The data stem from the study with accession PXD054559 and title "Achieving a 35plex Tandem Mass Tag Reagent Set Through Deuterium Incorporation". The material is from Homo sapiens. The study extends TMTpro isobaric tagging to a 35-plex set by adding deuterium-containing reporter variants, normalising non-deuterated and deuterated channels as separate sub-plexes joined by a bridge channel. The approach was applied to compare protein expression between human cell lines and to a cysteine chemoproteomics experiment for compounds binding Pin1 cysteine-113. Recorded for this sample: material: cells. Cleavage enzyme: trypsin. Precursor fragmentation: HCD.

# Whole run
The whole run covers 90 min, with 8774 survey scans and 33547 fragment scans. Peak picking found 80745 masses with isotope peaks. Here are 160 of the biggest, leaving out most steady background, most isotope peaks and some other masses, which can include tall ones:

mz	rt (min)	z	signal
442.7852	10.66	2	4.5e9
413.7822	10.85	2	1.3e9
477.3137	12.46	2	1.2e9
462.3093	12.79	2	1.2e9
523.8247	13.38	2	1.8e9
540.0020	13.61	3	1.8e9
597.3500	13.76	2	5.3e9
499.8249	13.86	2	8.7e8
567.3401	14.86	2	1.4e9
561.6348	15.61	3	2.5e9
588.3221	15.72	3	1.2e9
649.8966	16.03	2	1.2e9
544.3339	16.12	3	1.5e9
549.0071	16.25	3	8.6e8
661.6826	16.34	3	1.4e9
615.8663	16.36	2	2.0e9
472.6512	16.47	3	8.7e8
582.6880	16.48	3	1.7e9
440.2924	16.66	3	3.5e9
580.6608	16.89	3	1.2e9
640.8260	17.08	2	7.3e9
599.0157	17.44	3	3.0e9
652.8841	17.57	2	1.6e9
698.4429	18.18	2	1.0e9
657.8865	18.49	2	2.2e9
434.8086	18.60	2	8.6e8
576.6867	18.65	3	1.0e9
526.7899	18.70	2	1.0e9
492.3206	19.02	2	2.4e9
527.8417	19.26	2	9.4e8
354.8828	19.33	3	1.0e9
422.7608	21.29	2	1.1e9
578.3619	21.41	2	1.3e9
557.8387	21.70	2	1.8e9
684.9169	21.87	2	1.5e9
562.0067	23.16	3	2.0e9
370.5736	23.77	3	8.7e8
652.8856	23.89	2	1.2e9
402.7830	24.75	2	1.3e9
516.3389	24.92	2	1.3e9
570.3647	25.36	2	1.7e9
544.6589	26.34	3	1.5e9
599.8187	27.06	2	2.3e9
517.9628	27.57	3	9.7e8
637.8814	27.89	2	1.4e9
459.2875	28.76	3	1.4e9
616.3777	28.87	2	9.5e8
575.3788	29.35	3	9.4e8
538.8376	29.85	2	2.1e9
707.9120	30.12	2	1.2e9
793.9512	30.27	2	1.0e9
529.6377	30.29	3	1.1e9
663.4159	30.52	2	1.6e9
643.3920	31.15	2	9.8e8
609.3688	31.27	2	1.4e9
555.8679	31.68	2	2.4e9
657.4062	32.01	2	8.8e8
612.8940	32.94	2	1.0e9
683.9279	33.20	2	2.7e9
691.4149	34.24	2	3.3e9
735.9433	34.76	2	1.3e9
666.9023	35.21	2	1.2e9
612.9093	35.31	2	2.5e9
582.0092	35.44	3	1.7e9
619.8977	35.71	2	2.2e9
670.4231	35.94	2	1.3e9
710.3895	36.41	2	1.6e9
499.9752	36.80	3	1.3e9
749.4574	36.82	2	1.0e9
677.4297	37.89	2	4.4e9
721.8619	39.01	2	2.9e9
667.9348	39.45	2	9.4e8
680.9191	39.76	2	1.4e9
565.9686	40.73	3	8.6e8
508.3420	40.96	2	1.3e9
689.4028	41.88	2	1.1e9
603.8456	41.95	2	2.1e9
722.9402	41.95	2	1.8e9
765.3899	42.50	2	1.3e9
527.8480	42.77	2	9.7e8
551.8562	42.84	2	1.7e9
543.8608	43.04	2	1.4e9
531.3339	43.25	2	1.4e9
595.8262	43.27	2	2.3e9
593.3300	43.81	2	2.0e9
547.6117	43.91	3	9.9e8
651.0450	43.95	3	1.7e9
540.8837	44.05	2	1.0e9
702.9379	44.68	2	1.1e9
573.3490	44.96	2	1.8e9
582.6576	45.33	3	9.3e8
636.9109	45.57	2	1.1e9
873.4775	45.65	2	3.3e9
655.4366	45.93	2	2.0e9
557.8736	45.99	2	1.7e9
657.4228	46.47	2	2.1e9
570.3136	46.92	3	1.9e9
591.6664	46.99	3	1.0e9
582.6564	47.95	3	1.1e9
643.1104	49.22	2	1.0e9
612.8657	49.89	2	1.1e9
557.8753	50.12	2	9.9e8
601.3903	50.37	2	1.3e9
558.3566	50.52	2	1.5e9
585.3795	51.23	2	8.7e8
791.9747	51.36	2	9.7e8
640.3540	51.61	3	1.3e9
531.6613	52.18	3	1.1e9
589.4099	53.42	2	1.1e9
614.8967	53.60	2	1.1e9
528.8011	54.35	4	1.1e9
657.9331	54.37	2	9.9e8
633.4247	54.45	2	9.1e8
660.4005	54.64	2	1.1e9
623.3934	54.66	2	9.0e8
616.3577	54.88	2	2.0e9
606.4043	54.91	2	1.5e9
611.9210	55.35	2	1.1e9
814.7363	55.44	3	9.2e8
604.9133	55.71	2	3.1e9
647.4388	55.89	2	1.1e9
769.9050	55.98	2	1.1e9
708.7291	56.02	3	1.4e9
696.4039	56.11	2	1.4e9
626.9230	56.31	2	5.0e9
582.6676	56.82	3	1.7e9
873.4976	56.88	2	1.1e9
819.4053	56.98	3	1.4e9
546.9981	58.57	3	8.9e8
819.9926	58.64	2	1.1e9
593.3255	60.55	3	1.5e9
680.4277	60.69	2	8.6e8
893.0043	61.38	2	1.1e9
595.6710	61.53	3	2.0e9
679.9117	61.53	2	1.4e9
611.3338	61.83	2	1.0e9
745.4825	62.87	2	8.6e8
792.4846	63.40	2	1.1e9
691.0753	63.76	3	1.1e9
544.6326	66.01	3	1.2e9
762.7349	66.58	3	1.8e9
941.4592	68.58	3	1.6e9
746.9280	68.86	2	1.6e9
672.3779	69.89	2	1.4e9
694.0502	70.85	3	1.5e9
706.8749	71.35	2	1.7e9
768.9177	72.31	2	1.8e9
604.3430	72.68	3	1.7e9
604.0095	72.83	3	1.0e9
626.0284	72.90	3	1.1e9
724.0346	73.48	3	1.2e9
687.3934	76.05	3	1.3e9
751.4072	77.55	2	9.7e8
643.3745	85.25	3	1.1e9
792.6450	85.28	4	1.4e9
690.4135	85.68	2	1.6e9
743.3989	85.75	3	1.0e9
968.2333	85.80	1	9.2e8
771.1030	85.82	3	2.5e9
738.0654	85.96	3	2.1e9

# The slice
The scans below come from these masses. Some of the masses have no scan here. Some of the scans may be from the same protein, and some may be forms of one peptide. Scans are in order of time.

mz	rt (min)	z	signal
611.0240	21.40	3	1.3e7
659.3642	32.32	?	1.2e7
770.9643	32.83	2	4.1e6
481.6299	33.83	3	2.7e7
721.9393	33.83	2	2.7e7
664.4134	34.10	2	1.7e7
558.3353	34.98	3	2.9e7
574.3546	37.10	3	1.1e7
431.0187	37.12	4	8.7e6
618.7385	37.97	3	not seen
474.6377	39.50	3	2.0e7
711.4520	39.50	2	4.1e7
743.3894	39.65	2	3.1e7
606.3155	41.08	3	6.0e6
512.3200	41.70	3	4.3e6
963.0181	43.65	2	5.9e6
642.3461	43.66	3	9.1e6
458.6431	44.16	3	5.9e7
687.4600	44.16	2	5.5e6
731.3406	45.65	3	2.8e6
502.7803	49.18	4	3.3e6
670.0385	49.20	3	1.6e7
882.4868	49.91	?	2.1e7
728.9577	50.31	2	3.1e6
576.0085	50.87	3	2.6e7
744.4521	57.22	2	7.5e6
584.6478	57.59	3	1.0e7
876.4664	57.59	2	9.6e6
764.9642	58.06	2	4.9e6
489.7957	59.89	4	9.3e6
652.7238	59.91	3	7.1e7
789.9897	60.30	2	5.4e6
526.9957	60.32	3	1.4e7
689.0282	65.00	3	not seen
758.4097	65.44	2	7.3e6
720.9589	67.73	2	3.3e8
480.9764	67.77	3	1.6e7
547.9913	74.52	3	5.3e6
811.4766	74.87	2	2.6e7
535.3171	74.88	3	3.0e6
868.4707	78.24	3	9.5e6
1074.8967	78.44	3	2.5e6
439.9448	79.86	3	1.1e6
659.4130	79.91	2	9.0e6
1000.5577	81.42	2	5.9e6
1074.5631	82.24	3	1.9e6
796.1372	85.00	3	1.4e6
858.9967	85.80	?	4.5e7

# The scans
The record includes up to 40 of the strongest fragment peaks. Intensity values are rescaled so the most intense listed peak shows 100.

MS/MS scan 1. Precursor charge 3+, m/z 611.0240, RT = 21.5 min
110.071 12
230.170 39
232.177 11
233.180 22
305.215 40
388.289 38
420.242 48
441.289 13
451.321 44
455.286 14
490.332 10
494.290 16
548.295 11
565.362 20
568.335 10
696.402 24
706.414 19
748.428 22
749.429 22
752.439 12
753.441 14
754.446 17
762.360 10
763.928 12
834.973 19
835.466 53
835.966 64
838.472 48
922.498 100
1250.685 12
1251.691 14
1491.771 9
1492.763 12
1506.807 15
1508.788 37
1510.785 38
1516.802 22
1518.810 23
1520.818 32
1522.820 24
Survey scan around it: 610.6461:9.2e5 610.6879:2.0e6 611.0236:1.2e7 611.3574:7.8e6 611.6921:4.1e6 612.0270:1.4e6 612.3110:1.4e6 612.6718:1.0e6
Peptide candidates:
1. (tmtpro)-DGK(tmtpro)PEMNK(tmtpro) 99%
Fragment matches: 305.215 (intact tag), 420.242 (b1), 451.321 (y1), 455.286 (b3^2), 565.362 (y2), 568.335 (b5^2), 696.402 (y3), 706.414 (y7^2), 922.498 (y5)

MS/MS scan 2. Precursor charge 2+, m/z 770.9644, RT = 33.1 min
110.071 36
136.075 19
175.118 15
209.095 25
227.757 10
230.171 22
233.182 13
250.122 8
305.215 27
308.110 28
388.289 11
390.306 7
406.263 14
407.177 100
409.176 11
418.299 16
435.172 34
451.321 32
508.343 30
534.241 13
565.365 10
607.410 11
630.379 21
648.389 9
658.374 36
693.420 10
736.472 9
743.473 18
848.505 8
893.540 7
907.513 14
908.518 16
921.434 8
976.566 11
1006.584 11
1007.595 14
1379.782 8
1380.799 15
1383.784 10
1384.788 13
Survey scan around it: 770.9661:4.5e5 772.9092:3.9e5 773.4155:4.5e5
Peptide candidates:
1. (tmtpro)-TIESLQNK(tmtpro) 99%
Fragment matches: 305.215 (intact tag), 406.263 (b1), 451.321 (y1), 565.365 (y2), 630.379 (b3-H2O), 648.389 (b3), 693.420 (y3), 848.505 (b5), 893.540 (y5), 976.566 (b6)

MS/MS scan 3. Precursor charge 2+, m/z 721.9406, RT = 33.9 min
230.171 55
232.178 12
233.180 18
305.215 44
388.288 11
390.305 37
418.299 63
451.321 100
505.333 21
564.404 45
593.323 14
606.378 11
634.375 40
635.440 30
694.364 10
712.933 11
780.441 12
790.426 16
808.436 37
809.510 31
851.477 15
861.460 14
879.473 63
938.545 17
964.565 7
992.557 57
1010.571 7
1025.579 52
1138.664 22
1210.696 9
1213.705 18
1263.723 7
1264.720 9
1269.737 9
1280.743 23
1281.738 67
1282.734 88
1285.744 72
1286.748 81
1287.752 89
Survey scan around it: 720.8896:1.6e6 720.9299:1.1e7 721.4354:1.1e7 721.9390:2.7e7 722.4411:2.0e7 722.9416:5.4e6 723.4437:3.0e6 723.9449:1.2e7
Peptide candidates:
1. (tmtpro)-LSESSALK(tmtpro) 99%
Fragment matches: 305.215 (intact tag), 390.305 (a1), 418.299 (b1), 451.321 (y1), 505.333 (b2), 564.404 (y2), 606.378 (a3), 634.375 (b3), 635.440 (y3), 712.933 (parent-H2O^2), 780.441 (a5), 790.426 (b5-H2O), 808.436 (b5), 809.510 (y5), 851.477 (a6), 861.460 (b6-H2O), 879.473 (b6), 938.545 (y6), 964.565 (a7), 992.557 (b7), 1025.579 (y7)

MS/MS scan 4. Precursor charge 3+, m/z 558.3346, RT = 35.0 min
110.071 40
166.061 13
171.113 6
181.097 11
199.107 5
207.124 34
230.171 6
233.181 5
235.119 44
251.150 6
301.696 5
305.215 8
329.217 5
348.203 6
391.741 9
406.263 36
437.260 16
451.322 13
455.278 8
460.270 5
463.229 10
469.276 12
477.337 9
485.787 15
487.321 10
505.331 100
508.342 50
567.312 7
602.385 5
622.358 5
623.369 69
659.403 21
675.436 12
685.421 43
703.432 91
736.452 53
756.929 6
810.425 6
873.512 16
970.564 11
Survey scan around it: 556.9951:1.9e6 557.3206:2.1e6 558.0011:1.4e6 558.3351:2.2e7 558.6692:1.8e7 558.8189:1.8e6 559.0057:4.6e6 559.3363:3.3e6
Peptide candidates:
1. (tmtpro)-TVPTPHLDGK(tmtpro) 99%
Fragment matches: 110.071 (imm H), 171.113 (PT-CO internal), 181.097 (PT-H2O internal), 199.107 (PT internal), 207.124 (PH-CO internal), 235.119 (PH internal), 251.150 (HL internal), 305.215 (intact tag), 348.203 (PHL internal), 406.263 (b1), 437.260 (y5^2), 451.322 (y1), 460.270 (b6-H2O^2), 463.229 (PHLD internal), 469.276 (b6^2), 477.337 (a2), 485.787 (y6^2), 487.321 (b2-H2O), 505.331 (b2), 508.342 (y2), 602.385 (b3), 623.369 (y3), 675.436 (a4), 685.421 (b4-H2O), 703.432 (b4), 736.452 (y4), 873.512 (y5), 970.564 (y6)

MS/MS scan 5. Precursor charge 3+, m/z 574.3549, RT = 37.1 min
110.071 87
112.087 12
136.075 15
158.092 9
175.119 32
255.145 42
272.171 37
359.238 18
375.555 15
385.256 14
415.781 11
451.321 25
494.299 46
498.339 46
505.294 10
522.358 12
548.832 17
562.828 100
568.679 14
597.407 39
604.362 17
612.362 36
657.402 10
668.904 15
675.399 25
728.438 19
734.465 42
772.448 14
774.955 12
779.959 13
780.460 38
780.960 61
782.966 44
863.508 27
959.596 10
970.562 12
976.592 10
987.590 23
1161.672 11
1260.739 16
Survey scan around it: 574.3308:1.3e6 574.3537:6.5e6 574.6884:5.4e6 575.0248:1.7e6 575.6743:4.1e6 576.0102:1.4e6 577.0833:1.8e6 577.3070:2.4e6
Peptide candidates:
1. (tmtpro)-RVNAIEHVIIPR 99%
Fragment matches: 110.071 (imm H), 112.087 (imm R-NH3), 158.092 (y1-NH3), 175.119 (y1), 255.145 (y2-NH3), 272.171 (y2), 385.256 (y3), 494.299 (b6^2), 498.339 (y4), 562.828 (b7^2), 568.679 (parent-NH3^3), 597.407 (y5), 612.362 (b8^2), 657.402 (b3-NH3), 668.904 (b9^2), 728.438 (b4-NH3), 734.465 (y6), 863.508 (y7), 959.596 (a6), 970.562 (b6-NH3), 976.592 (y8), 987.590 (b6), 1161.672 (y10), 1260.739 (y11)

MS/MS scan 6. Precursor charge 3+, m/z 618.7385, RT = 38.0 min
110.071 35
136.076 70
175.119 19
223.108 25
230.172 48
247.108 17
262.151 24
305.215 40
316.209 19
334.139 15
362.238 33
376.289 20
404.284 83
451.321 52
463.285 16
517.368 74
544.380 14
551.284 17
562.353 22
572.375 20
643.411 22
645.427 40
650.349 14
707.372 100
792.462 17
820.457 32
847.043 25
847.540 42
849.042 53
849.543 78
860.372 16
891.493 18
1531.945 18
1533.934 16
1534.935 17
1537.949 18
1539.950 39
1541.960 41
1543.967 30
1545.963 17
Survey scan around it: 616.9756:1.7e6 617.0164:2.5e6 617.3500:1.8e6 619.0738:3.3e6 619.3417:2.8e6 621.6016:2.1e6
Peptide candidates:
1. (tmtpro)-GPLATGGIK(tmtpro)K(tmtpro) 90%
Fragment matches: 305.215 (intact tag), 362.238 (b1), 451.321 (y1), 544.380 (a3), 572.375 (b3), 643.411 (b4)

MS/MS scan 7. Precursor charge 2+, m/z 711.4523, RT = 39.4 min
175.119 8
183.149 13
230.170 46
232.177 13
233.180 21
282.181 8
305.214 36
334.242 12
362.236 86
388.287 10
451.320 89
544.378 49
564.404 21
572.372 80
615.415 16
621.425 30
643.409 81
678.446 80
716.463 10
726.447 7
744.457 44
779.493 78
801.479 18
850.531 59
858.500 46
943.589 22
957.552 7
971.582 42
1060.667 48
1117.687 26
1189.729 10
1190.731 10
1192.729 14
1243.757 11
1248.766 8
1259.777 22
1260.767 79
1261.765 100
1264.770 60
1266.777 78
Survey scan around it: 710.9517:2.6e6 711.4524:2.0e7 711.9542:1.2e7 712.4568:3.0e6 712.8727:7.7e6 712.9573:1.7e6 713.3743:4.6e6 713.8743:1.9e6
Against scan 6, this peptide measures about 432.30 Da lighter. The peaks in common include that scan's b1, b3, b4 and y1.
Peptide candidates:
1. (tmtpro)-GPLATGGIK(tmtpro) 99%
Fragment matches: 282.181 (PLA internal), 305.214 (intact tag), 334.242 (a1), 362.236 (b1), 451.320 (y1), 544.378 (a3), 564.404 (y2), 572.372 (b3), 615.415 (a4), 621.425 (y3), 643.409 (b4), 678.446 (y4), 716.463 (a5), 726.447 (b5-H2O), 744.457 (b5), 779.493 (y5), 801.479 (b6), 850.531 (y6), 858.500 (b7), 943.589 (a8), 971.582 (b8), 1060.667 (y8)

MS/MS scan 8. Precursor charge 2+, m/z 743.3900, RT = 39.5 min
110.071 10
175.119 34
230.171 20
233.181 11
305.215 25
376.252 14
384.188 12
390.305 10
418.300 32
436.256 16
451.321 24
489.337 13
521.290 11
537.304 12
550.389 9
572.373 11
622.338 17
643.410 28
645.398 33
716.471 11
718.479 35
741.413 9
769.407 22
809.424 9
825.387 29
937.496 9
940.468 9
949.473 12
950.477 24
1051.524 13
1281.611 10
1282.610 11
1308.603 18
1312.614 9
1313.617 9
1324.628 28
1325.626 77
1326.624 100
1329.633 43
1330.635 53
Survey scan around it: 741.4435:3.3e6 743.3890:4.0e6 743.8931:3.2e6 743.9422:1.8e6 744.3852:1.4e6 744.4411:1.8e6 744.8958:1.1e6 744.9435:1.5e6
Peptide candidates:
1. (tmtpro)-MTPSSMLTTGR 90%
Fragment matches: 175.119 (y1), 305.215 (intact tag), 436.256 (b1), 537.304 (b2), 949.473 (y9)

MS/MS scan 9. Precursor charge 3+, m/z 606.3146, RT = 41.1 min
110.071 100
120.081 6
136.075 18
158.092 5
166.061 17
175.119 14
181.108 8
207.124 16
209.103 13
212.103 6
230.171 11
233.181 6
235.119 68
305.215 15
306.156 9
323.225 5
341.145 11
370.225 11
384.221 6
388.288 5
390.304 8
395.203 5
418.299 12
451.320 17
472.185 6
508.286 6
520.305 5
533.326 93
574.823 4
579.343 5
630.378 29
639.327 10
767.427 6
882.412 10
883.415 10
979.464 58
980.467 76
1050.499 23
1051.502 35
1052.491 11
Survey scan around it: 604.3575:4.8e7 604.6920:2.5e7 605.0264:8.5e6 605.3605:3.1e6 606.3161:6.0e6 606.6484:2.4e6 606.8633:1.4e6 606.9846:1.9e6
Peptide candidates:
1. (tmtpro)-IDPHAPNEMLYGR 99%
Fragment matches: 110.071 (imm H), 136.075 (imm Y), 158.092 (y1-NH3), 175.119 (y1), 181.108 (HA-CO internal), 207.124 (PH-CO internal), 209.103 (HA internal), 212.103 (PN internal), 235.119 (PH internal), 305.215 (intact tag), 306.156 (PHA internal), 341.145 (PNE internal), 384.221 (b4^2), 390.304 (a1), 395.203 (y3), 418.299 (b1), 472.185 (PNEM internal), 508.286 (y4), 533.326 (b2), 630.378 (b3), 639.327 (y5), 882.412 (y7), 883.415 (y7 isotope), 979.464 (y8), 1050.499 (y9)

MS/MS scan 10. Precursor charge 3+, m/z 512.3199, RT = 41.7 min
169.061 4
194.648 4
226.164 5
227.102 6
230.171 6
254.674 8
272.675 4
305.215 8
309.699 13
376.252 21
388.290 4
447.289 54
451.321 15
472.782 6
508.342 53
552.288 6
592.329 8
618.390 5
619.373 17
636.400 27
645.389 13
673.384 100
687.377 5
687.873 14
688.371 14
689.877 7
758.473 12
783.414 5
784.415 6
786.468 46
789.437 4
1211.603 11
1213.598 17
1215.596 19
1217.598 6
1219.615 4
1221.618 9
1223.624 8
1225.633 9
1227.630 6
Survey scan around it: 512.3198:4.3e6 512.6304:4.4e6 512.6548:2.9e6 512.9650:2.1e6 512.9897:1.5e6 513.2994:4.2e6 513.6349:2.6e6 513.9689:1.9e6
Peptide candidates:
1. (tmtpro)-AAPELIQGK(tmtpro) 99%
Fragment matches: 226.164 (y1^2), 227.102 (PE internal), 254.674 (y2^2), 305.215 (intact tag), 376.252 (b1), 447.289 (b2), 451.321 (y1), 508.342 (y2), 618.390 (y3-H2O), 619.373 (y3-NH3), 636.400 (y3), 645.389 (a4), 673.384 (b4), 758.473 (a5), 786.468 (b5)

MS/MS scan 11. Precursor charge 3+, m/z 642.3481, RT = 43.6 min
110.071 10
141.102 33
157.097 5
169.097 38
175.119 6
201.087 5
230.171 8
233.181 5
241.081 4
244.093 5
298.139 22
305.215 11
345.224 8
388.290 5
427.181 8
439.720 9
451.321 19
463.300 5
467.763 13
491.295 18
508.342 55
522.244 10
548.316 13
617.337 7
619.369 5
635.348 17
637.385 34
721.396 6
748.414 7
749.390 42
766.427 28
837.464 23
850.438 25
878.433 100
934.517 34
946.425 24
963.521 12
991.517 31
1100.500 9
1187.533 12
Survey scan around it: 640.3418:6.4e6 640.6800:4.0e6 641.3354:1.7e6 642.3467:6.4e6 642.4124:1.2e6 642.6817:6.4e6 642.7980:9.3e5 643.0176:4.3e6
Peptide candidates:
1. (tmtpro)-WGSNELPAEEGK(tmtpro) 99%
Fragment matches: 141.102 (PA-CO internal), 169.097 (PA internal), 201.087 (AE internal), 244.093 (NE internal), 298.139 (PAE internal), 305.215 (intact tag), 427.181 (PAEE internal), 451.321 (y1), 463.300 (a1), 467.763 (y6^2), 491.295 (b1), 508.342 (y2), 548.316 (b2), 617.337 (b3-H2O), 619.369 (y3-H2O), 635.348 (b3), 637.385 (y3), 721.396 (a4), 748.414 (y4-H2O), 749.390 (b4), 766.427 (y4), 837.464 (y5), 850.438 (a5), 878.433 (b5), 934.517 (y6), 963.521 (a6), 991.517 (b6)

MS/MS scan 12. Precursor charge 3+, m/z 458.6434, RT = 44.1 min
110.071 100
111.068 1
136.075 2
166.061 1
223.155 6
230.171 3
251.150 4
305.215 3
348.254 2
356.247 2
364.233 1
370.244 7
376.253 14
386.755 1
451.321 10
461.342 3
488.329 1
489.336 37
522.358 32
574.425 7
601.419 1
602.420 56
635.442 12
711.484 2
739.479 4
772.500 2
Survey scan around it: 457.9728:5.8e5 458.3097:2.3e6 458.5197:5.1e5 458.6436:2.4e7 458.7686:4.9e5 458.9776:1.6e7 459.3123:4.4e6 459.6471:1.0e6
Peptide candidates:
1. (tmtpro)-ALLHIAK(tmtpro) 99%
Fragment matches: 110.071 (imm H), 223.155 (LH-CO internal), 251.150 (LH internal), 305.215 (intact tag), 348.254 (a1), 364.233 (LLH internal), 370.244 (b4^2), 376.253 (b1), 386.755 (y4^2), 451.321 (y1), 461.342 (a2), 489.336 (b2), 522.358 (y2), 574.425 (a3), 602.420 (b3), 635.442 (y3), 711.484 (a4), 739.479 (b4), 772.500 (y4)

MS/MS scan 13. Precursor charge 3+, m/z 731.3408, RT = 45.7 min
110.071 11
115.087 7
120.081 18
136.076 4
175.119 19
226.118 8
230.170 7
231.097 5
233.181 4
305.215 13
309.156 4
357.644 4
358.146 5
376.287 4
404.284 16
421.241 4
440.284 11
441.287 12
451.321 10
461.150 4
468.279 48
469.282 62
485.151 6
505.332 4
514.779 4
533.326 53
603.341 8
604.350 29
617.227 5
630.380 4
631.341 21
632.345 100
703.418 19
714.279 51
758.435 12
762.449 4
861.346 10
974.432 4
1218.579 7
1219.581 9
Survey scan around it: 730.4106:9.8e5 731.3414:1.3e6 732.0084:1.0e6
Peptide candidates: unassigned

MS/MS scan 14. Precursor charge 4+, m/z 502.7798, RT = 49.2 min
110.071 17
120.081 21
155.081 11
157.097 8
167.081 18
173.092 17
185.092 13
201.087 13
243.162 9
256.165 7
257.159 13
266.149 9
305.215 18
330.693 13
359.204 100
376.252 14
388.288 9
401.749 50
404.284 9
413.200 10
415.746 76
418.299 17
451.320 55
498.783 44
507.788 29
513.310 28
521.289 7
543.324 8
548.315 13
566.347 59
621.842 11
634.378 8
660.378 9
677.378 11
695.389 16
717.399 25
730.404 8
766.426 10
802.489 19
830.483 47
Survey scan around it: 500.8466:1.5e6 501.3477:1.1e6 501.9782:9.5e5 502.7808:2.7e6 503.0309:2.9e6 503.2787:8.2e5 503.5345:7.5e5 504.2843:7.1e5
Peptide candidates:
1. (tmtpro)-AHFGLPSVEAEDK(tmtpro) 99%
Fragment matches: 110.071 (imm H), 120.081 (imm F), 157.097 (PS-CO internal), 167.081 (PS-H2O internal), 173.092 (EA-CO internal), 185.092 (PS internal), 201.087 (EA internal), 257.159 (b2^2), 305.215 (intact tag), 330.693 (b3^2), 359.204 (b4^2), 376.252 (b1), 413.200 (PSVE internal), 415.746 (b5^2), 451.320 (y1), 498.783 (b7-H2O^2), 507.788 (b7^2), 513.310 (b2), 548.315 (b8-H2O^2), 566.347 (y2), 621.842 (b9^2), 660.378 (b3), 677.378 (y3-H2O), 695.389 (y3), 717.399 (b4), 766.426 (y4), 802.489 (a5), 830.483 (b5)

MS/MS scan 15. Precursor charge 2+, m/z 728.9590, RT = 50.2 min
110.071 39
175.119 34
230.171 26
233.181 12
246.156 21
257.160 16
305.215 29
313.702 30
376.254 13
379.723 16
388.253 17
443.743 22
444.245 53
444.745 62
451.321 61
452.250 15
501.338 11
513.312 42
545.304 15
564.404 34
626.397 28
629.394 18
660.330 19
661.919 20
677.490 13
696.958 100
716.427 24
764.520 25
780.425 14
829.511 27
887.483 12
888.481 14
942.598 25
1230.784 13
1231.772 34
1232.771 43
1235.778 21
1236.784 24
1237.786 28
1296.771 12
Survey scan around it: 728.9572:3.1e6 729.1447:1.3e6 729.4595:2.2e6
Peptide candidates:
1. (tmtpro)-M(ox)LQSLLK(tmtpro) 85%
Fragment matches: 305.215 (intact tag), 451.321 (y1), 452.250 (b1), 501.338 (b2-CH4SO), 564.404 (y2), 629.394 (b3-CH4SO), 677.490 (y3), 696.958 (parent-CH4SO^2), 716.427 (b4-CH4SO), 764.520 (y4), 780.425 (b4), 829.511 (b5-CH4SO), 942.598 (b6-CH4SO)

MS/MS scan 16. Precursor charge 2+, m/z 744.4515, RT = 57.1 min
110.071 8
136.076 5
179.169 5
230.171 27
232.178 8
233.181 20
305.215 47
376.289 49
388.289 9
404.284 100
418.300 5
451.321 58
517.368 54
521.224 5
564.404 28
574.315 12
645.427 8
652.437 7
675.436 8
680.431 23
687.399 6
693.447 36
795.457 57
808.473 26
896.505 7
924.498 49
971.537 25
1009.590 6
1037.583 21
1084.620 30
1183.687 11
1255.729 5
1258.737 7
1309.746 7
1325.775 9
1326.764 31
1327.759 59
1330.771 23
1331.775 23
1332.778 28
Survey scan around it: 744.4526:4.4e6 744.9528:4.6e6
Peptide candidates:
1. (tmtpro)-VLYDEIK(tmtpro) 65%
2. (tmtpro)-VLYDELK(tmtpro) 30%
The I/L forms fit the peaks equally well.
Fragment matches, assuming the first: 136.076 (imm Y), 305.215 (intact tag), 376.289 (a1), 404.284 (b1), 451.321 (y1), 517.368 (b2), 521.224 (LYDE internal), 564.404 (y2), 652.437 (a3), 675.436 (y3-H2O), 680.431 (b3), 693.447 (y3), 795.457 (b4), 808.473 (y4), 896.505 (a5), 924.498 (b5), 971.537 (y5), 1009.590 (a6), 1037.583 (b6), 1084.620 (y6)

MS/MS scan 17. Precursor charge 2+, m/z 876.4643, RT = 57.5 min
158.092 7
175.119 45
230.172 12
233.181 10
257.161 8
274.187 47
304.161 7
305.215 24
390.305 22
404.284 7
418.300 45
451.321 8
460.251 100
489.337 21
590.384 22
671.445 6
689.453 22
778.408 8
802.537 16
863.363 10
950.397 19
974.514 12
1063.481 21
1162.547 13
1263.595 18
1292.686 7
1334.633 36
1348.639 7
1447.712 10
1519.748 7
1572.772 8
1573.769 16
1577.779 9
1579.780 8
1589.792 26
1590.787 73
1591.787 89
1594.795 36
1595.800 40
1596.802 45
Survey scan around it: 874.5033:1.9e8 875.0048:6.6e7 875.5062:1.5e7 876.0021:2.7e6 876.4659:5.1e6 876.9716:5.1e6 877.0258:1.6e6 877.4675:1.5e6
Peptide candidates:
1. (tmtpro)-LATVLSGAC(cam)DGEVR 99%
Fragment matches: 158.092 (y1-NH3), 175.119 (y1), 257.161 (y2-NH3), 274.187 (y2), 305.215 (intact tag), 390.305 (a1), 418.300 (b1), 460.251 (y4), 489.337 (b2), 590.384 (b3), 671.445 (b4-H2O), 689.453 (b4), 802.537 (b5), 863.363 (y8), 950.397 (y9), 1063.481 (y10), 1162.547 (y11), 1263.595 (y12), 1292.686 (b10), 1334.633 (y13)

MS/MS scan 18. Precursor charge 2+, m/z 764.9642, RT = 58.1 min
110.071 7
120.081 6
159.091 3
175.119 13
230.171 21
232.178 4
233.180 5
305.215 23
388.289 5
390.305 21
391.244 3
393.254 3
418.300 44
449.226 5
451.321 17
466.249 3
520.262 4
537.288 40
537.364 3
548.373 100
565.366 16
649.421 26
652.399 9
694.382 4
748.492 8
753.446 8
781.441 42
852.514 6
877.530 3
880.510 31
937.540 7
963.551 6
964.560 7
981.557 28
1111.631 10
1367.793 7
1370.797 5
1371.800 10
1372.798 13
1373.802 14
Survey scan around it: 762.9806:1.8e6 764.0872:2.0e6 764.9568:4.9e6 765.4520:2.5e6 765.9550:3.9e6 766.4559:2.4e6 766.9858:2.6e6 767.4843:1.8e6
Peptide candidates:
1. (tmtpro)-IFSEVTPK(tmtpro) 99%
Fragment matches: 120.081 (imm F), 305.215 (intact tag), 390.305 (a1), 418.300 (b1), 451.321 (y1), 548.373 (y2), 565.366 (b2), 649.421 (y3), 652.399 (b3), 748.492 (y4), 753.446 (a4), 781.441 (b4), 852.514 (a5), 877.530 (y5), 880.510 (b5), 963.551 (b6-H2O), 964.560 (y6), 981.557 (b6), 1111.631 (y7)

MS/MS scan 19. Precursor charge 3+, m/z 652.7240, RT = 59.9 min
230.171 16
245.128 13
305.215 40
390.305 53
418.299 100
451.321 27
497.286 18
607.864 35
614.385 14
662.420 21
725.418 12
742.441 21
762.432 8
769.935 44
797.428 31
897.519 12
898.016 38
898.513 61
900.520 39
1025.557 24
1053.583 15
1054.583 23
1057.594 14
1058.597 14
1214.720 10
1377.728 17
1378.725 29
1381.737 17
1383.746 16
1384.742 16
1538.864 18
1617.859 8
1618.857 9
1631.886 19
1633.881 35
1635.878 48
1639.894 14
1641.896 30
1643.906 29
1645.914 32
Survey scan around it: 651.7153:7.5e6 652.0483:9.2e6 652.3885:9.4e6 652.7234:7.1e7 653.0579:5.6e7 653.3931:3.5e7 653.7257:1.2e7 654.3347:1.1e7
Peptide candidates:
1. (tmtpro)-IPFIRPADQYK(tmtpro) 99%
Fragment matches: 305.215 (intact tag), 390.305 (a1), 418.299 (b1), 451.321 (y1), 607.864 (b8^2), 614.385 (y2), 662.420 (b3), 725.418 (y3-NH3), 742.441 (y3), 769.935 (y10^2), 1025.557 (y6), 1214.720 (b8), 1538.864 (y10)

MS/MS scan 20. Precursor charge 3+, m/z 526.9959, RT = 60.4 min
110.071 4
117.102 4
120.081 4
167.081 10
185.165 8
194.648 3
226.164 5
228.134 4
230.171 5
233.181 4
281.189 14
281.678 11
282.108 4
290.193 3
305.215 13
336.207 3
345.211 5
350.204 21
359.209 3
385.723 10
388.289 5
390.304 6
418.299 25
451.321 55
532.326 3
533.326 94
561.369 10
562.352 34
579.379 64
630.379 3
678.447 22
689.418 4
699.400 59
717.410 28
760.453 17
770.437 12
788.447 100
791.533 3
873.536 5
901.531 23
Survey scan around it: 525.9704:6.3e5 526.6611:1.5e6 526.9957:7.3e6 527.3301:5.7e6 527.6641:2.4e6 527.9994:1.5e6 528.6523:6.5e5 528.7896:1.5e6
Peptide candidates:
1. (tmtpro)-IDPSALVQK(tmtpro) 99%
Fragment matches: 226.164 (y1^2), 228.134 (VQ internal), 281.678 (y2-NH3^2), 290.193 (y2^2), 305.215 (intact tag), 390.304 (a1), 418.299 (b1), 451.321 (y1), 533.326 (b2), 561.369 (y2-H2O), 562.352 (y2-NH3), 579.379 (y2), 630.379 (b3), 678.447 (y3), 689.418 (a4), 699.400 (b4-H2O), 717.410 (b4), 760.453 (a5), 770.437 (b5-H2O), 788.447 (b5), 791.533 (y4), 873.536 (a6), 901.531 (b6)

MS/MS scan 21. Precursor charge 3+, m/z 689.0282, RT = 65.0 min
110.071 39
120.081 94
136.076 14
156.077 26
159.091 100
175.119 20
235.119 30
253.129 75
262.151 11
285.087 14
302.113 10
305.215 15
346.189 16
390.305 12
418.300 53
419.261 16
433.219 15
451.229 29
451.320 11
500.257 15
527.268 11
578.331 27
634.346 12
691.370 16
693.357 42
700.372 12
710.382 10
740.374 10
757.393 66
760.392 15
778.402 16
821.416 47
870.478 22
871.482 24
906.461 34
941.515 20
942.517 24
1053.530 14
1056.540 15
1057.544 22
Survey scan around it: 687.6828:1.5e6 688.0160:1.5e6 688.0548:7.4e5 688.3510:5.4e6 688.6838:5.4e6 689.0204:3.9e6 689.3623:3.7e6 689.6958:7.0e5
Peptide candidates:
1. (tmtpro)-NTNGSQFFITTVPTPH 99%
Fragment matches: 110.071 (imm H), 120.081 (imm F), 156.077 (y1), 235.119 (y2-H2O), 253.129 (y2), 305.215 (intact tag), 419.261 (b1), 433.219 (y4-H2O), 451.229 (y4), 634.346 (b3), 691.370 (b4), 760.392 (b5-H2O), 778.402 (b5), 906.461 (b6), 1053.530 (b7)

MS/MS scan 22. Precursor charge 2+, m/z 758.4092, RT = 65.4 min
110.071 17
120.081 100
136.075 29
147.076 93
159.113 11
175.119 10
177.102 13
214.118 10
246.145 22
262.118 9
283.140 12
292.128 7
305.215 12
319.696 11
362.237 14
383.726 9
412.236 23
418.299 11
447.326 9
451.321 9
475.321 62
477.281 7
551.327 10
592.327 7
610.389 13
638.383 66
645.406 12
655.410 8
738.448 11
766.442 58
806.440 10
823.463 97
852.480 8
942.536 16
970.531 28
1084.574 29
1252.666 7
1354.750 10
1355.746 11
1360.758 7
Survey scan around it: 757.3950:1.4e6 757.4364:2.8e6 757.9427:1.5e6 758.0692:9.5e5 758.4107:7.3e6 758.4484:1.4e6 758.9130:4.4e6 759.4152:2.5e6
Peptide candidates:
1. (tmtpro)-GLYQGFNVSVQ 99%
Fragment matches: 120.081 (imm F), 136.075 (imm Y), 147.076 (y1), 214.118 (NV internal), 246.145 (y2), 262.118 (FN internal), 292.128 (YQ internal), 305.215 (intact tag), 362.237 (b1), 447.326 (a2), 475.321 (b2), 610.389 (a3), 638.383 (b3), 738.448 (a4), 766.442 (b4), 806.440 (b5-NH3), 823.463 (b5), 942.536 (a6), 970.531 (b6), 1084.574 (b7), 1252.666 (b9-H2O)

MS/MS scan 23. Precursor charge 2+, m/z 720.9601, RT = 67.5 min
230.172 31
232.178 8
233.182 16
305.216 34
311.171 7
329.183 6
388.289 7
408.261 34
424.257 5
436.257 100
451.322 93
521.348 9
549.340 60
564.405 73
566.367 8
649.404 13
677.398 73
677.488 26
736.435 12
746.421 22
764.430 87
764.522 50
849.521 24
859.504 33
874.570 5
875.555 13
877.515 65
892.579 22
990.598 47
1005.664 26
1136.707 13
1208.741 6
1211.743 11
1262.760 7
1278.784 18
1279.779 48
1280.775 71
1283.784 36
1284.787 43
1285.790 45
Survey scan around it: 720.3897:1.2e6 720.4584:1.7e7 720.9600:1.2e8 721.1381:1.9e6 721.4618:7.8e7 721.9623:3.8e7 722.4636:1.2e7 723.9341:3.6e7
Against scan 15, this peptide measures about 16.00 Da lighter. The peaks in common include scan 15's y1, y2, y3 and y4. Moved by the same mass: scan 15's b1 to 436.257, b4 to 764.430.
Peptide candidates:
1. (tmtpro)-MLQSLLK(tmtpro) 95%
Fragment matches: 305.216 (intact tag), 311.171 (LQS-H2O internal), 329.183 (LQS internal), 408.261 (a1), 436.257 (b1), 451.322 (y1), 521.348 (a2), 549.340 (b2), 564.405 (y2), 649.404 (a3), 677.398 (b3), 677.488 (y3), 736.435 (a4), 746.421 (b4-H2O), 764.430 (b4), 764.522 (y4), 849.521 (a5), 859.504 (b5-H2O), 874.570 (y5-H2O), 875.555 (y5-NH3), 877.515 (b5), 892.579 (y5), 990.598 (b6), 1005.664 (y6)

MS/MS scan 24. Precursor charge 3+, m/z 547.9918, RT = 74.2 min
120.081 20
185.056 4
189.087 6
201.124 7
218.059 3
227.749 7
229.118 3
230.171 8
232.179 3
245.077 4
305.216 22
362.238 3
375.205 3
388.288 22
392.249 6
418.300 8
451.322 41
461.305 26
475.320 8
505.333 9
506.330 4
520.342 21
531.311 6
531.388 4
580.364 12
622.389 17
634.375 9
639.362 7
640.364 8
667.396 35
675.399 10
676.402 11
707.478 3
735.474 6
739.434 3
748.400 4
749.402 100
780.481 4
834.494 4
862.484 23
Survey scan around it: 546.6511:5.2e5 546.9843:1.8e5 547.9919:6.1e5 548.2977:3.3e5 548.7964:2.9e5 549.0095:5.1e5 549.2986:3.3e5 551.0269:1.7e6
Peptide candidates:
1. (tmtpro)-SLEDLLSEK(tmtpro) 99%
Fragment matches: 201.124 (LS internal), 229.118 (DL internal), 245.077 (ED internal), 305.216 (intact tag), 392.249 (b1), 451.322 (y1), 505.333 (b2), 580.364 (y2), 634.375 (b3), 667.396 (y3), 749.402 (b4), 780.481 (y4), 834.494 (a5), 862.484 (b5)

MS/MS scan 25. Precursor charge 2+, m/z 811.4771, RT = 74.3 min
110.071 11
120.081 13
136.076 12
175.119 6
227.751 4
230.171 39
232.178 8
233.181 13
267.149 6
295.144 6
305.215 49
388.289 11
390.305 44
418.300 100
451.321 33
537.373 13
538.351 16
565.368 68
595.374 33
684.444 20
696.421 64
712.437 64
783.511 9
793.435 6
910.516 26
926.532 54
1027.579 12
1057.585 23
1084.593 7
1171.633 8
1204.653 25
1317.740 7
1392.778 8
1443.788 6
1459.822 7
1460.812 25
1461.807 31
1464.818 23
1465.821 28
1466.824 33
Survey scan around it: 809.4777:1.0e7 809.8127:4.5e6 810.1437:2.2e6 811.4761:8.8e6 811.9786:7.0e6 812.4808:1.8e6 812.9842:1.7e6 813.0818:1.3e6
Peptide candidates:
1. (tmtpro)-LFFVDTGSK(tmtpro) 99%
Fragment matches: 120.081 (imm F), 267.149 (FF-CO internal), 295.144 (FF internal), 305.215 (intact tag), 390.305 (a1), 418.300 (b1), 451.321 (y1), 537.373 (a2), 538.351 (y2), 565.368 (b2), 595.374 (y3), 684.444 (a3), 696.421 (y4), 712.437 (b3), 793.435 (y5-H2O), 910.516 (y6), 926.532 (b5), 1027.579 (b6), 1057.585 (y7), 1084.593 (b7), 1171.633 (b8), 1204.653 (y8)

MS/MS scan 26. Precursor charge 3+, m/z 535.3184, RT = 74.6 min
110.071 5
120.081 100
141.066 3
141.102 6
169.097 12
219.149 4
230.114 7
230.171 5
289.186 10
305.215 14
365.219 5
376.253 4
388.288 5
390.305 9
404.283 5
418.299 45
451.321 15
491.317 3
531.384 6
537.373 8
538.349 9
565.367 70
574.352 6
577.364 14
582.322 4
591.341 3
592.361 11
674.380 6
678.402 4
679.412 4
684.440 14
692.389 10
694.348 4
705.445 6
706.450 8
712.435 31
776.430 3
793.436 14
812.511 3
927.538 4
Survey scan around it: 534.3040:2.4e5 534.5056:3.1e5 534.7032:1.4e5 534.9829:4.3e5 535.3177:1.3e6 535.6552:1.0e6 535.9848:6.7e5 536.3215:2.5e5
Peptide candidates:
1. (tmtpro)-LFFVDTGS(-h2o)K(tmtpro) 45%
2. (tmtpro)-LFFVDT(-h2o)GSK(tmtpro) 25%
Same sequence; the site is what is uncertain.
Fragment matches, assuming the first: 120.081 (imm F), 289.186 (y3^2), 305.215 (intact tag), 390.305 (a1), 418.299 (b1), 451.321 (y1), 537.373 (a2), 565.367 (b2), 577.364 (y3), 684.440 (a3), 712.435 (b3), 793.436 (y5)

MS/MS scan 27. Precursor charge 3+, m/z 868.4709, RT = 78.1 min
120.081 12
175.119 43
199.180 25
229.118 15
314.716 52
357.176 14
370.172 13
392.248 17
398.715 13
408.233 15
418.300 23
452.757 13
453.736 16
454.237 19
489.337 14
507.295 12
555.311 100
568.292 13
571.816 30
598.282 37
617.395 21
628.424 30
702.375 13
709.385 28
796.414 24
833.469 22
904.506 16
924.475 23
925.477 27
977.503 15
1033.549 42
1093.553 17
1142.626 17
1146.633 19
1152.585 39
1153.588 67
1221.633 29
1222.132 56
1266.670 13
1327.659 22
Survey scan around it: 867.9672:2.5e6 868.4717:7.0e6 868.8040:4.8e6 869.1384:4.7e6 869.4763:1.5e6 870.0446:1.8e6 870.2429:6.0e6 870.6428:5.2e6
Peptide candidates:
1. (tmtpro)-IAQSEAELISDEAQADLALRR 99%
Fragment matches: 175.119 (y1), 314.716 (y5^2), 418.300 (b1), 489.337 (b2), 507.295 (y9^2), 571.816 (y10^2), 617.395 (b3), 628.424 (y5), 833.469 (b5), 904.506 (b6), 1033.549 (b7), 1093.553 (y20^2), 1142.626 (y10), 1146.633 (b8), 1327.659 (y12-NH3)

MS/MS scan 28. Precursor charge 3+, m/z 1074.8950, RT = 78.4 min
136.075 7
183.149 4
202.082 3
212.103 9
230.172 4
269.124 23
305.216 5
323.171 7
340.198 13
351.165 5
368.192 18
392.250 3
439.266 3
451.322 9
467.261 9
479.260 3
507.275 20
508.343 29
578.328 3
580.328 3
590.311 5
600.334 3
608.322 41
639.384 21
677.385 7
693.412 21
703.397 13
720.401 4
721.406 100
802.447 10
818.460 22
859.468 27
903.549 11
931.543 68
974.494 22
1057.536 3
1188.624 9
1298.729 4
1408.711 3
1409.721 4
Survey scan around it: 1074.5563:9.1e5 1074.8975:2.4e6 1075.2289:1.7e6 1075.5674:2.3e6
Peptide candidates:
1. (tmtpro)-SDTIPIPNGVVTNNSGYITN(deam)GYMGK(tmtpro) via the M+1 peak 90%
Fragment matches: 136.075 (imm Y), 202.082 (NS internal), 212.103 (PN internal), 269.124 (PNG internal), 305.216 (intact tag), 368.192 (PNGV internal), 392.250 (b1), 451.322 (y1), 467.261 (PNGVV internal), 479.260 (PIPNG internal), 507.275 (b2), 508.343 (y2), 578.328 (PIPNGV internal), 580.328 (a3), 590.311 (b3-H2O), 608.322 (b3), 639.384 (y3), 693.412 (a4), 703.397 (b4-H2O), 721.406 (b4), 802.447 (y4), 818.460 (b5), 859.468 (y5), 903.549 (a6), 931.543 (b6), 974.494 (y6), 1057.536 (y7-H2O), 1188.624 (y8), 1298.729 (b10), 1408.711 (y10), 1409.721 (y10 isotope)

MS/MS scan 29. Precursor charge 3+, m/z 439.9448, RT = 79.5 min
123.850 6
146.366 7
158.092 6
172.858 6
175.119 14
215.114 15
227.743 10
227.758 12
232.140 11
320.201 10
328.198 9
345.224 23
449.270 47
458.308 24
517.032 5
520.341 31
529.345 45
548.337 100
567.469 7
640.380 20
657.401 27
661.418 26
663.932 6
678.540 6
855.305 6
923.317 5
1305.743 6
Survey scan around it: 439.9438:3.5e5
Peptide candidates:
1. (tmtpro)-SGVLQALLGR 99%
Fragment matches: 158.092 (y1-NH3), 175.119 (y1), 215.114 (y2-NH3), 232.140 (y2), 328.198 (y3-NH3), 345.224 (y3), 449.270 (b2), 458.308 (y4), 520.341 (a3), 529.345 (y5), 548.337 (b3), 640.380 (y6-NH3), 657.401 (y6), 661.418 (b4)

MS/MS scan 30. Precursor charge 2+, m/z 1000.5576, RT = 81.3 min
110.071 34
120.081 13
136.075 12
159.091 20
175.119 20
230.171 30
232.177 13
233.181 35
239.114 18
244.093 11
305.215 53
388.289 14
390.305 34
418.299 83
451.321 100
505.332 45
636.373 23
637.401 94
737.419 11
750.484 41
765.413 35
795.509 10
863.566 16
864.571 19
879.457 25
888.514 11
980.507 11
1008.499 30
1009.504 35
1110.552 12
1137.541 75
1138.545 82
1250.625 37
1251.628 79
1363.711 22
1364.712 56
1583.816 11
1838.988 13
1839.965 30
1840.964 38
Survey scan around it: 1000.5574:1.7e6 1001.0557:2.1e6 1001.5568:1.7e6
Peptide candidates:
1. (tmtpro)-LSMENEELLWK(tmtpro) 99%
Fragment matches: 159.091 (imm W), 244.093 (EN internal), 305.215 (intact tag), 390.305 (a1), 418.299 (b1), 451.321 (y1), 505.332 (b2), 636.373 (b3), 637.401 (y2), 737.419 (a4), 750.484 (y3), 765.413 (b4), 863.566 (y4), 879.457 (b5), 980.507 (a6), 1008.499 (b6), 1009.504 (b6 isotope), 1137.541 (b7), 1138.545 (b7 isotope), 1250.625 (b8), 1363.711 (b9)

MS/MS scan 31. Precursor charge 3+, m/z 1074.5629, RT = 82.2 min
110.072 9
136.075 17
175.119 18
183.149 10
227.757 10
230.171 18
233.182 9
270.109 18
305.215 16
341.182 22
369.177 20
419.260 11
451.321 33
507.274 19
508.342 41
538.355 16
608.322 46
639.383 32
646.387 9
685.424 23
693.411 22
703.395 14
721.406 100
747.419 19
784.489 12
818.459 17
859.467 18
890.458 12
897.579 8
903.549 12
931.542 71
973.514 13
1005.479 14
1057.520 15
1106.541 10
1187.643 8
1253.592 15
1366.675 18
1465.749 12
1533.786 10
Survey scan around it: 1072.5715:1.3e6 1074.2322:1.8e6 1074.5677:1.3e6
Peptide candidates:
1. (tmtpro)-SDTIPIPN(deam)GVVTNNSGYITNGYMGK(tmtpro) 50%
2. (tmtpro)-SDTIPIPNGVVTNNSGYITNGYMGK(tmtpro) via the M+1 peak 10%
3. (tmtpro)-SDTIPIPNGVVTN(deam)NSGYITNGYMGK(tmtpro) 10%
4. (tmtpro)-SDTIPIPNGVVTNN(deam)SGYITNGYMGK(tmtpro) 10%
Fragment matches, assuming the first: 136.075 (imm Y), 270.109 (PN(deam)G internal), 305.215 (intact tag), 369.177 (PN(deam)GV internal), 451.321 (y1), 507.274 (b2), 508.342 (y2), 608.322 (b3), 639.383 (y3), 693.411 (a4), 703.395 (b4-H2O), 721.406 (b4), 818.459 (b5), 859.467 (y5), 903.549 (a6), 931.542 (b6), 973.514 (y6), 1187.643 (y8)

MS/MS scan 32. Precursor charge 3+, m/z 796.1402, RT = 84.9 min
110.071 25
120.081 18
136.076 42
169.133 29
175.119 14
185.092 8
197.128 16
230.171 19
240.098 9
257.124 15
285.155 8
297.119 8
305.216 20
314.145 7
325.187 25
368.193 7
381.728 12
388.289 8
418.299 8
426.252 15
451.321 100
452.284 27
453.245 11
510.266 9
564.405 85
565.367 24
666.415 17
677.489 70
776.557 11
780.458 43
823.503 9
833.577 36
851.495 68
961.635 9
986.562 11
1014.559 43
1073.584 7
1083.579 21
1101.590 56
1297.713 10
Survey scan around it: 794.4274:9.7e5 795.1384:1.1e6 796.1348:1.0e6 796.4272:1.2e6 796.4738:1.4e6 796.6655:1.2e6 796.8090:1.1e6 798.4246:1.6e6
Peptide candidates:
1. (tmtpro)-FLTNAYSPVQQGVIIK(tmtpro) 99%
Fragment matches: 120.081 (imm F), 136.076 (imm Y), 169.133 (PV-CO internal), 185.092 (SP internal), 197.128 (PV internal), 257.124 (QQ internal), 285.155 (QGV internal), 305.216 (intact tag), 314.145 (QQG internal), 325.187 (PVQ internal), 451.321 (y1), 452.284 (b1), 453.245 (PVQQ internal), 510.266 (PVQQG internal), 564.405 (y2), 565.367 (b2), 666.415 (b3), 677.489 (y3), 776.557 (y4), 780.458 (b4), 823.503 (a5), 833.577 (y5), 851.495 (b5), 961.635 (y6), 986.562 (a6), 1014.559 (b6), 1083.579 (b7-H2O), 1101.590 (b7), 1297.713 (b9)

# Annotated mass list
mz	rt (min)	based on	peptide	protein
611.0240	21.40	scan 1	(tmtpro)-DGK(tmtpro)PEMNK(tmtpro)	MYO6
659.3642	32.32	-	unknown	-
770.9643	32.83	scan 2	(tmtpro)-TIESLQNK(tmtpro)	SIK2
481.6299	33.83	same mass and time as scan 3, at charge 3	(tmtpro)-LSESSALK(tmtpro)	WRNIP1
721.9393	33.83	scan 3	(tmtpro)-LSESSALK(tmtpro)	WRNIP1
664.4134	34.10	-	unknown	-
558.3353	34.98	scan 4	(tmtpro)-TVPTPHLDGK(tmtpro)	PPID
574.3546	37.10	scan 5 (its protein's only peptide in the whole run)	(tmtpro)-RVNAIEHVIIPR	ATP6V1D (rests on one peptide)
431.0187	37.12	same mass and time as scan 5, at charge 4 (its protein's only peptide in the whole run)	(tmtpro)-RVNAIEHVIIPR	ATP6V1D (rests on one peptide)
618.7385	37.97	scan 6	(tmtpro)-GPLATGGIK(tmtpro)K(tmtpro)	TMA7 (or a close relative)
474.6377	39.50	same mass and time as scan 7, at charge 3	(tmtpro)-GPLATGGIK(tmtpro)	TMA7 (or a close relative)
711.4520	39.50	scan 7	(tmtpro)-GPLATGGIK(tmtpro)	TMA7 (or a close relative)
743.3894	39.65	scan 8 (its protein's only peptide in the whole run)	(tmtpro)-MTPSSMLTTGR	DUSP12 (rests on one peptide)
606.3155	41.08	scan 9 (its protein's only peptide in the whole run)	(tmtpro)-IDPHAPNEMLYGR	LANCL1 (rests on one peptide)
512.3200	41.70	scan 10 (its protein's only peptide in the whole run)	(tmtpro)-AAPELIQGK(tmtpro)	MELK (rests on one peptide)
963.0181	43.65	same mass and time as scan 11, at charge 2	(tmtpro)-WGSNELPAEEGK(tmtpro)	ATP2A2
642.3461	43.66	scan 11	(tmtpro)-WGSNELPAEEGK(tmtpro)	ATP2A2
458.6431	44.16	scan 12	(tmtpro)-ALLHIAK(tmtpro)	MED24
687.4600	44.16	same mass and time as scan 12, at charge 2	(tmtpro)-ALLHIAK(tmtpro)	MED24
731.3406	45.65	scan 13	unknown	-
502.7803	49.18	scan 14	(tmtpro)-AHFGLPSVEAEDK(tmtpro)	AP1M1
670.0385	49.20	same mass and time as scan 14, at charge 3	(tmtpro)-AHFGLPSVEAEDK(tmtpro)	AP1M1
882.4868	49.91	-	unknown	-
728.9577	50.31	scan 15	(tmtpro)-M(ox)LQSLLK(tmtpro)	MYO6 (or a close relative)
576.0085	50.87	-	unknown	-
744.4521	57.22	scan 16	(tmtpro)-VLYDEIK(tmtpro) (I or L uncertain)	SLC25A5 (or a close relative)
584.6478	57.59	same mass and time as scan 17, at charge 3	(tmtpro)-LATVLSGAC(cam)DGEVR	DCAF13
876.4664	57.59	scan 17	(tmtpro)-LATVLSGAC(cam)DGEVR	DCAF13
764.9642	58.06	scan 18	(tmtpro)-IFSEVTPK(tmtpro)	SIRT2
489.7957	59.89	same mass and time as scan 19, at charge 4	(tmtpro)-IPFIRPADQYK(tmtpro)	MYO6
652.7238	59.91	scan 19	(tmtpro)-IPFIRPADQYK(tmtpro)	MYO6
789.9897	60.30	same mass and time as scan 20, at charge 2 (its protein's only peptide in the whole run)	(tmtpro)-IDPSALVQK(tmtpro)	SLX9 (rests on one peptide)
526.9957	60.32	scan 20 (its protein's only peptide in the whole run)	(tmtpro)-IDPSALVQK(tmtpro)	SLX9 (rests on one peptide)
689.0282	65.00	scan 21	(tmtpro)-NTNGSQFFITTVPTPH	PPID
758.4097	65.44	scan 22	(tmtpro)-GLYQGFNVSVQ	SLC25A5 (or a close relative)
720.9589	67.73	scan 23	(tmtpro)-MLQSLLK(tmtpro)	MYO6 (or a close relative)
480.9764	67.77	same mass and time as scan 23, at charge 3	(tmtpro)-MLQSLLK(tmtpro)	MYO6 (or a close relative)
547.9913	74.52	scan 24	(tmtpro)-SLEDLLSEK(tmtpro)	MTUS1
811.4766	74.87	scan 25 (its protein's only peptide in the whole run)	(tmtpro)-LFFVDTGSK(tmtpro)	NOP53 (rests on one peptide)
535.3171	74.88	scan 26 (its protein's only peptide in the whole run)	(tmtpro)-LFFVDTGS(-h2o)K(tmtpro) (only a guess)	NOP53, if the peptide is right (rests on one peptide)
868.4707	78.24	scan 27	(tmtpro)-IAQSEAELISDEAQADLALRR	MYO6
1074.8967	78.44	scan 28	(tmtpro)-SDTIPIPNGVVTNNSGYITN(deam)GYMGK(tmtpro) via the M+1 peak	NUFIP2
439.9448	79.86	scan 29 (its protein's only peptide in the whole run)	(tmtpro)-SGVLQALLGR	RHOT1 (rests on one peptide)
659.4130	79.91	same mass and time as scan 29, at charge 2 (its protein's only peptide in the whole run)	(tmtpro)-SGVLQALLGR	RHOT1 (rests on one peptide)
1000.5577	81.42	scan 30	(tmtpro)-LSMENEELLWK(tmtpro)	MTUS1
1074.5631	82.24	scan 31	(tmtpro)-SDTIPIPN(deam)GVVTNNSGYITNGYMGK(tmtpro) (only a guess)	NUFIP2, if the peptide is right
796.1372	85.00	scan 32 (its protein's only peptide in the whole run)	(tmtpro)-FLTNAYSPVQQGVIIK(tmtpro)	PGBD5 (rests on one peptide)
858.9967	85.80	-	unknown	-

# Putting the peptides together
- Scans 1, 15, 19, 23 and 27: 4 peptides of Unconventional myosin-VI (MYO6, Q9UM54). These scans cover residues 862-869, 1016-1036, 1182-1192 and 1288-1294 of its 1294 residues. 1 of the peptides could also come from a close relative.
- Scans 4 and 21: 2 peptides of Peptidyl-prolyl cis-trans isomerase D (PPID, Q08752). These scans cover residues 126-145 of its 370 residues.
- Scans 6 and 7: 2 peptides of Translation machinery-associated protein 7 (TMA7, Q9Y2S6). These scans cover residues 51-60 of its 64 residues. Each could also come from a close relative.
- Scans 16 and 22: 2 peptides of ADP/ATP translocase 2 (SLC25A5, P05141). These scans cover residues 172-182 and 289-295 of its 298 residues. Each could also come from a close relative.
- Scans 24 and 30: 2 peptides of Microtubule-associated tumor suppressor 1 (MTUS1, Q9ULD2). These scans cover residues 1083-1091 and 1223-1233 of its 1270 residues.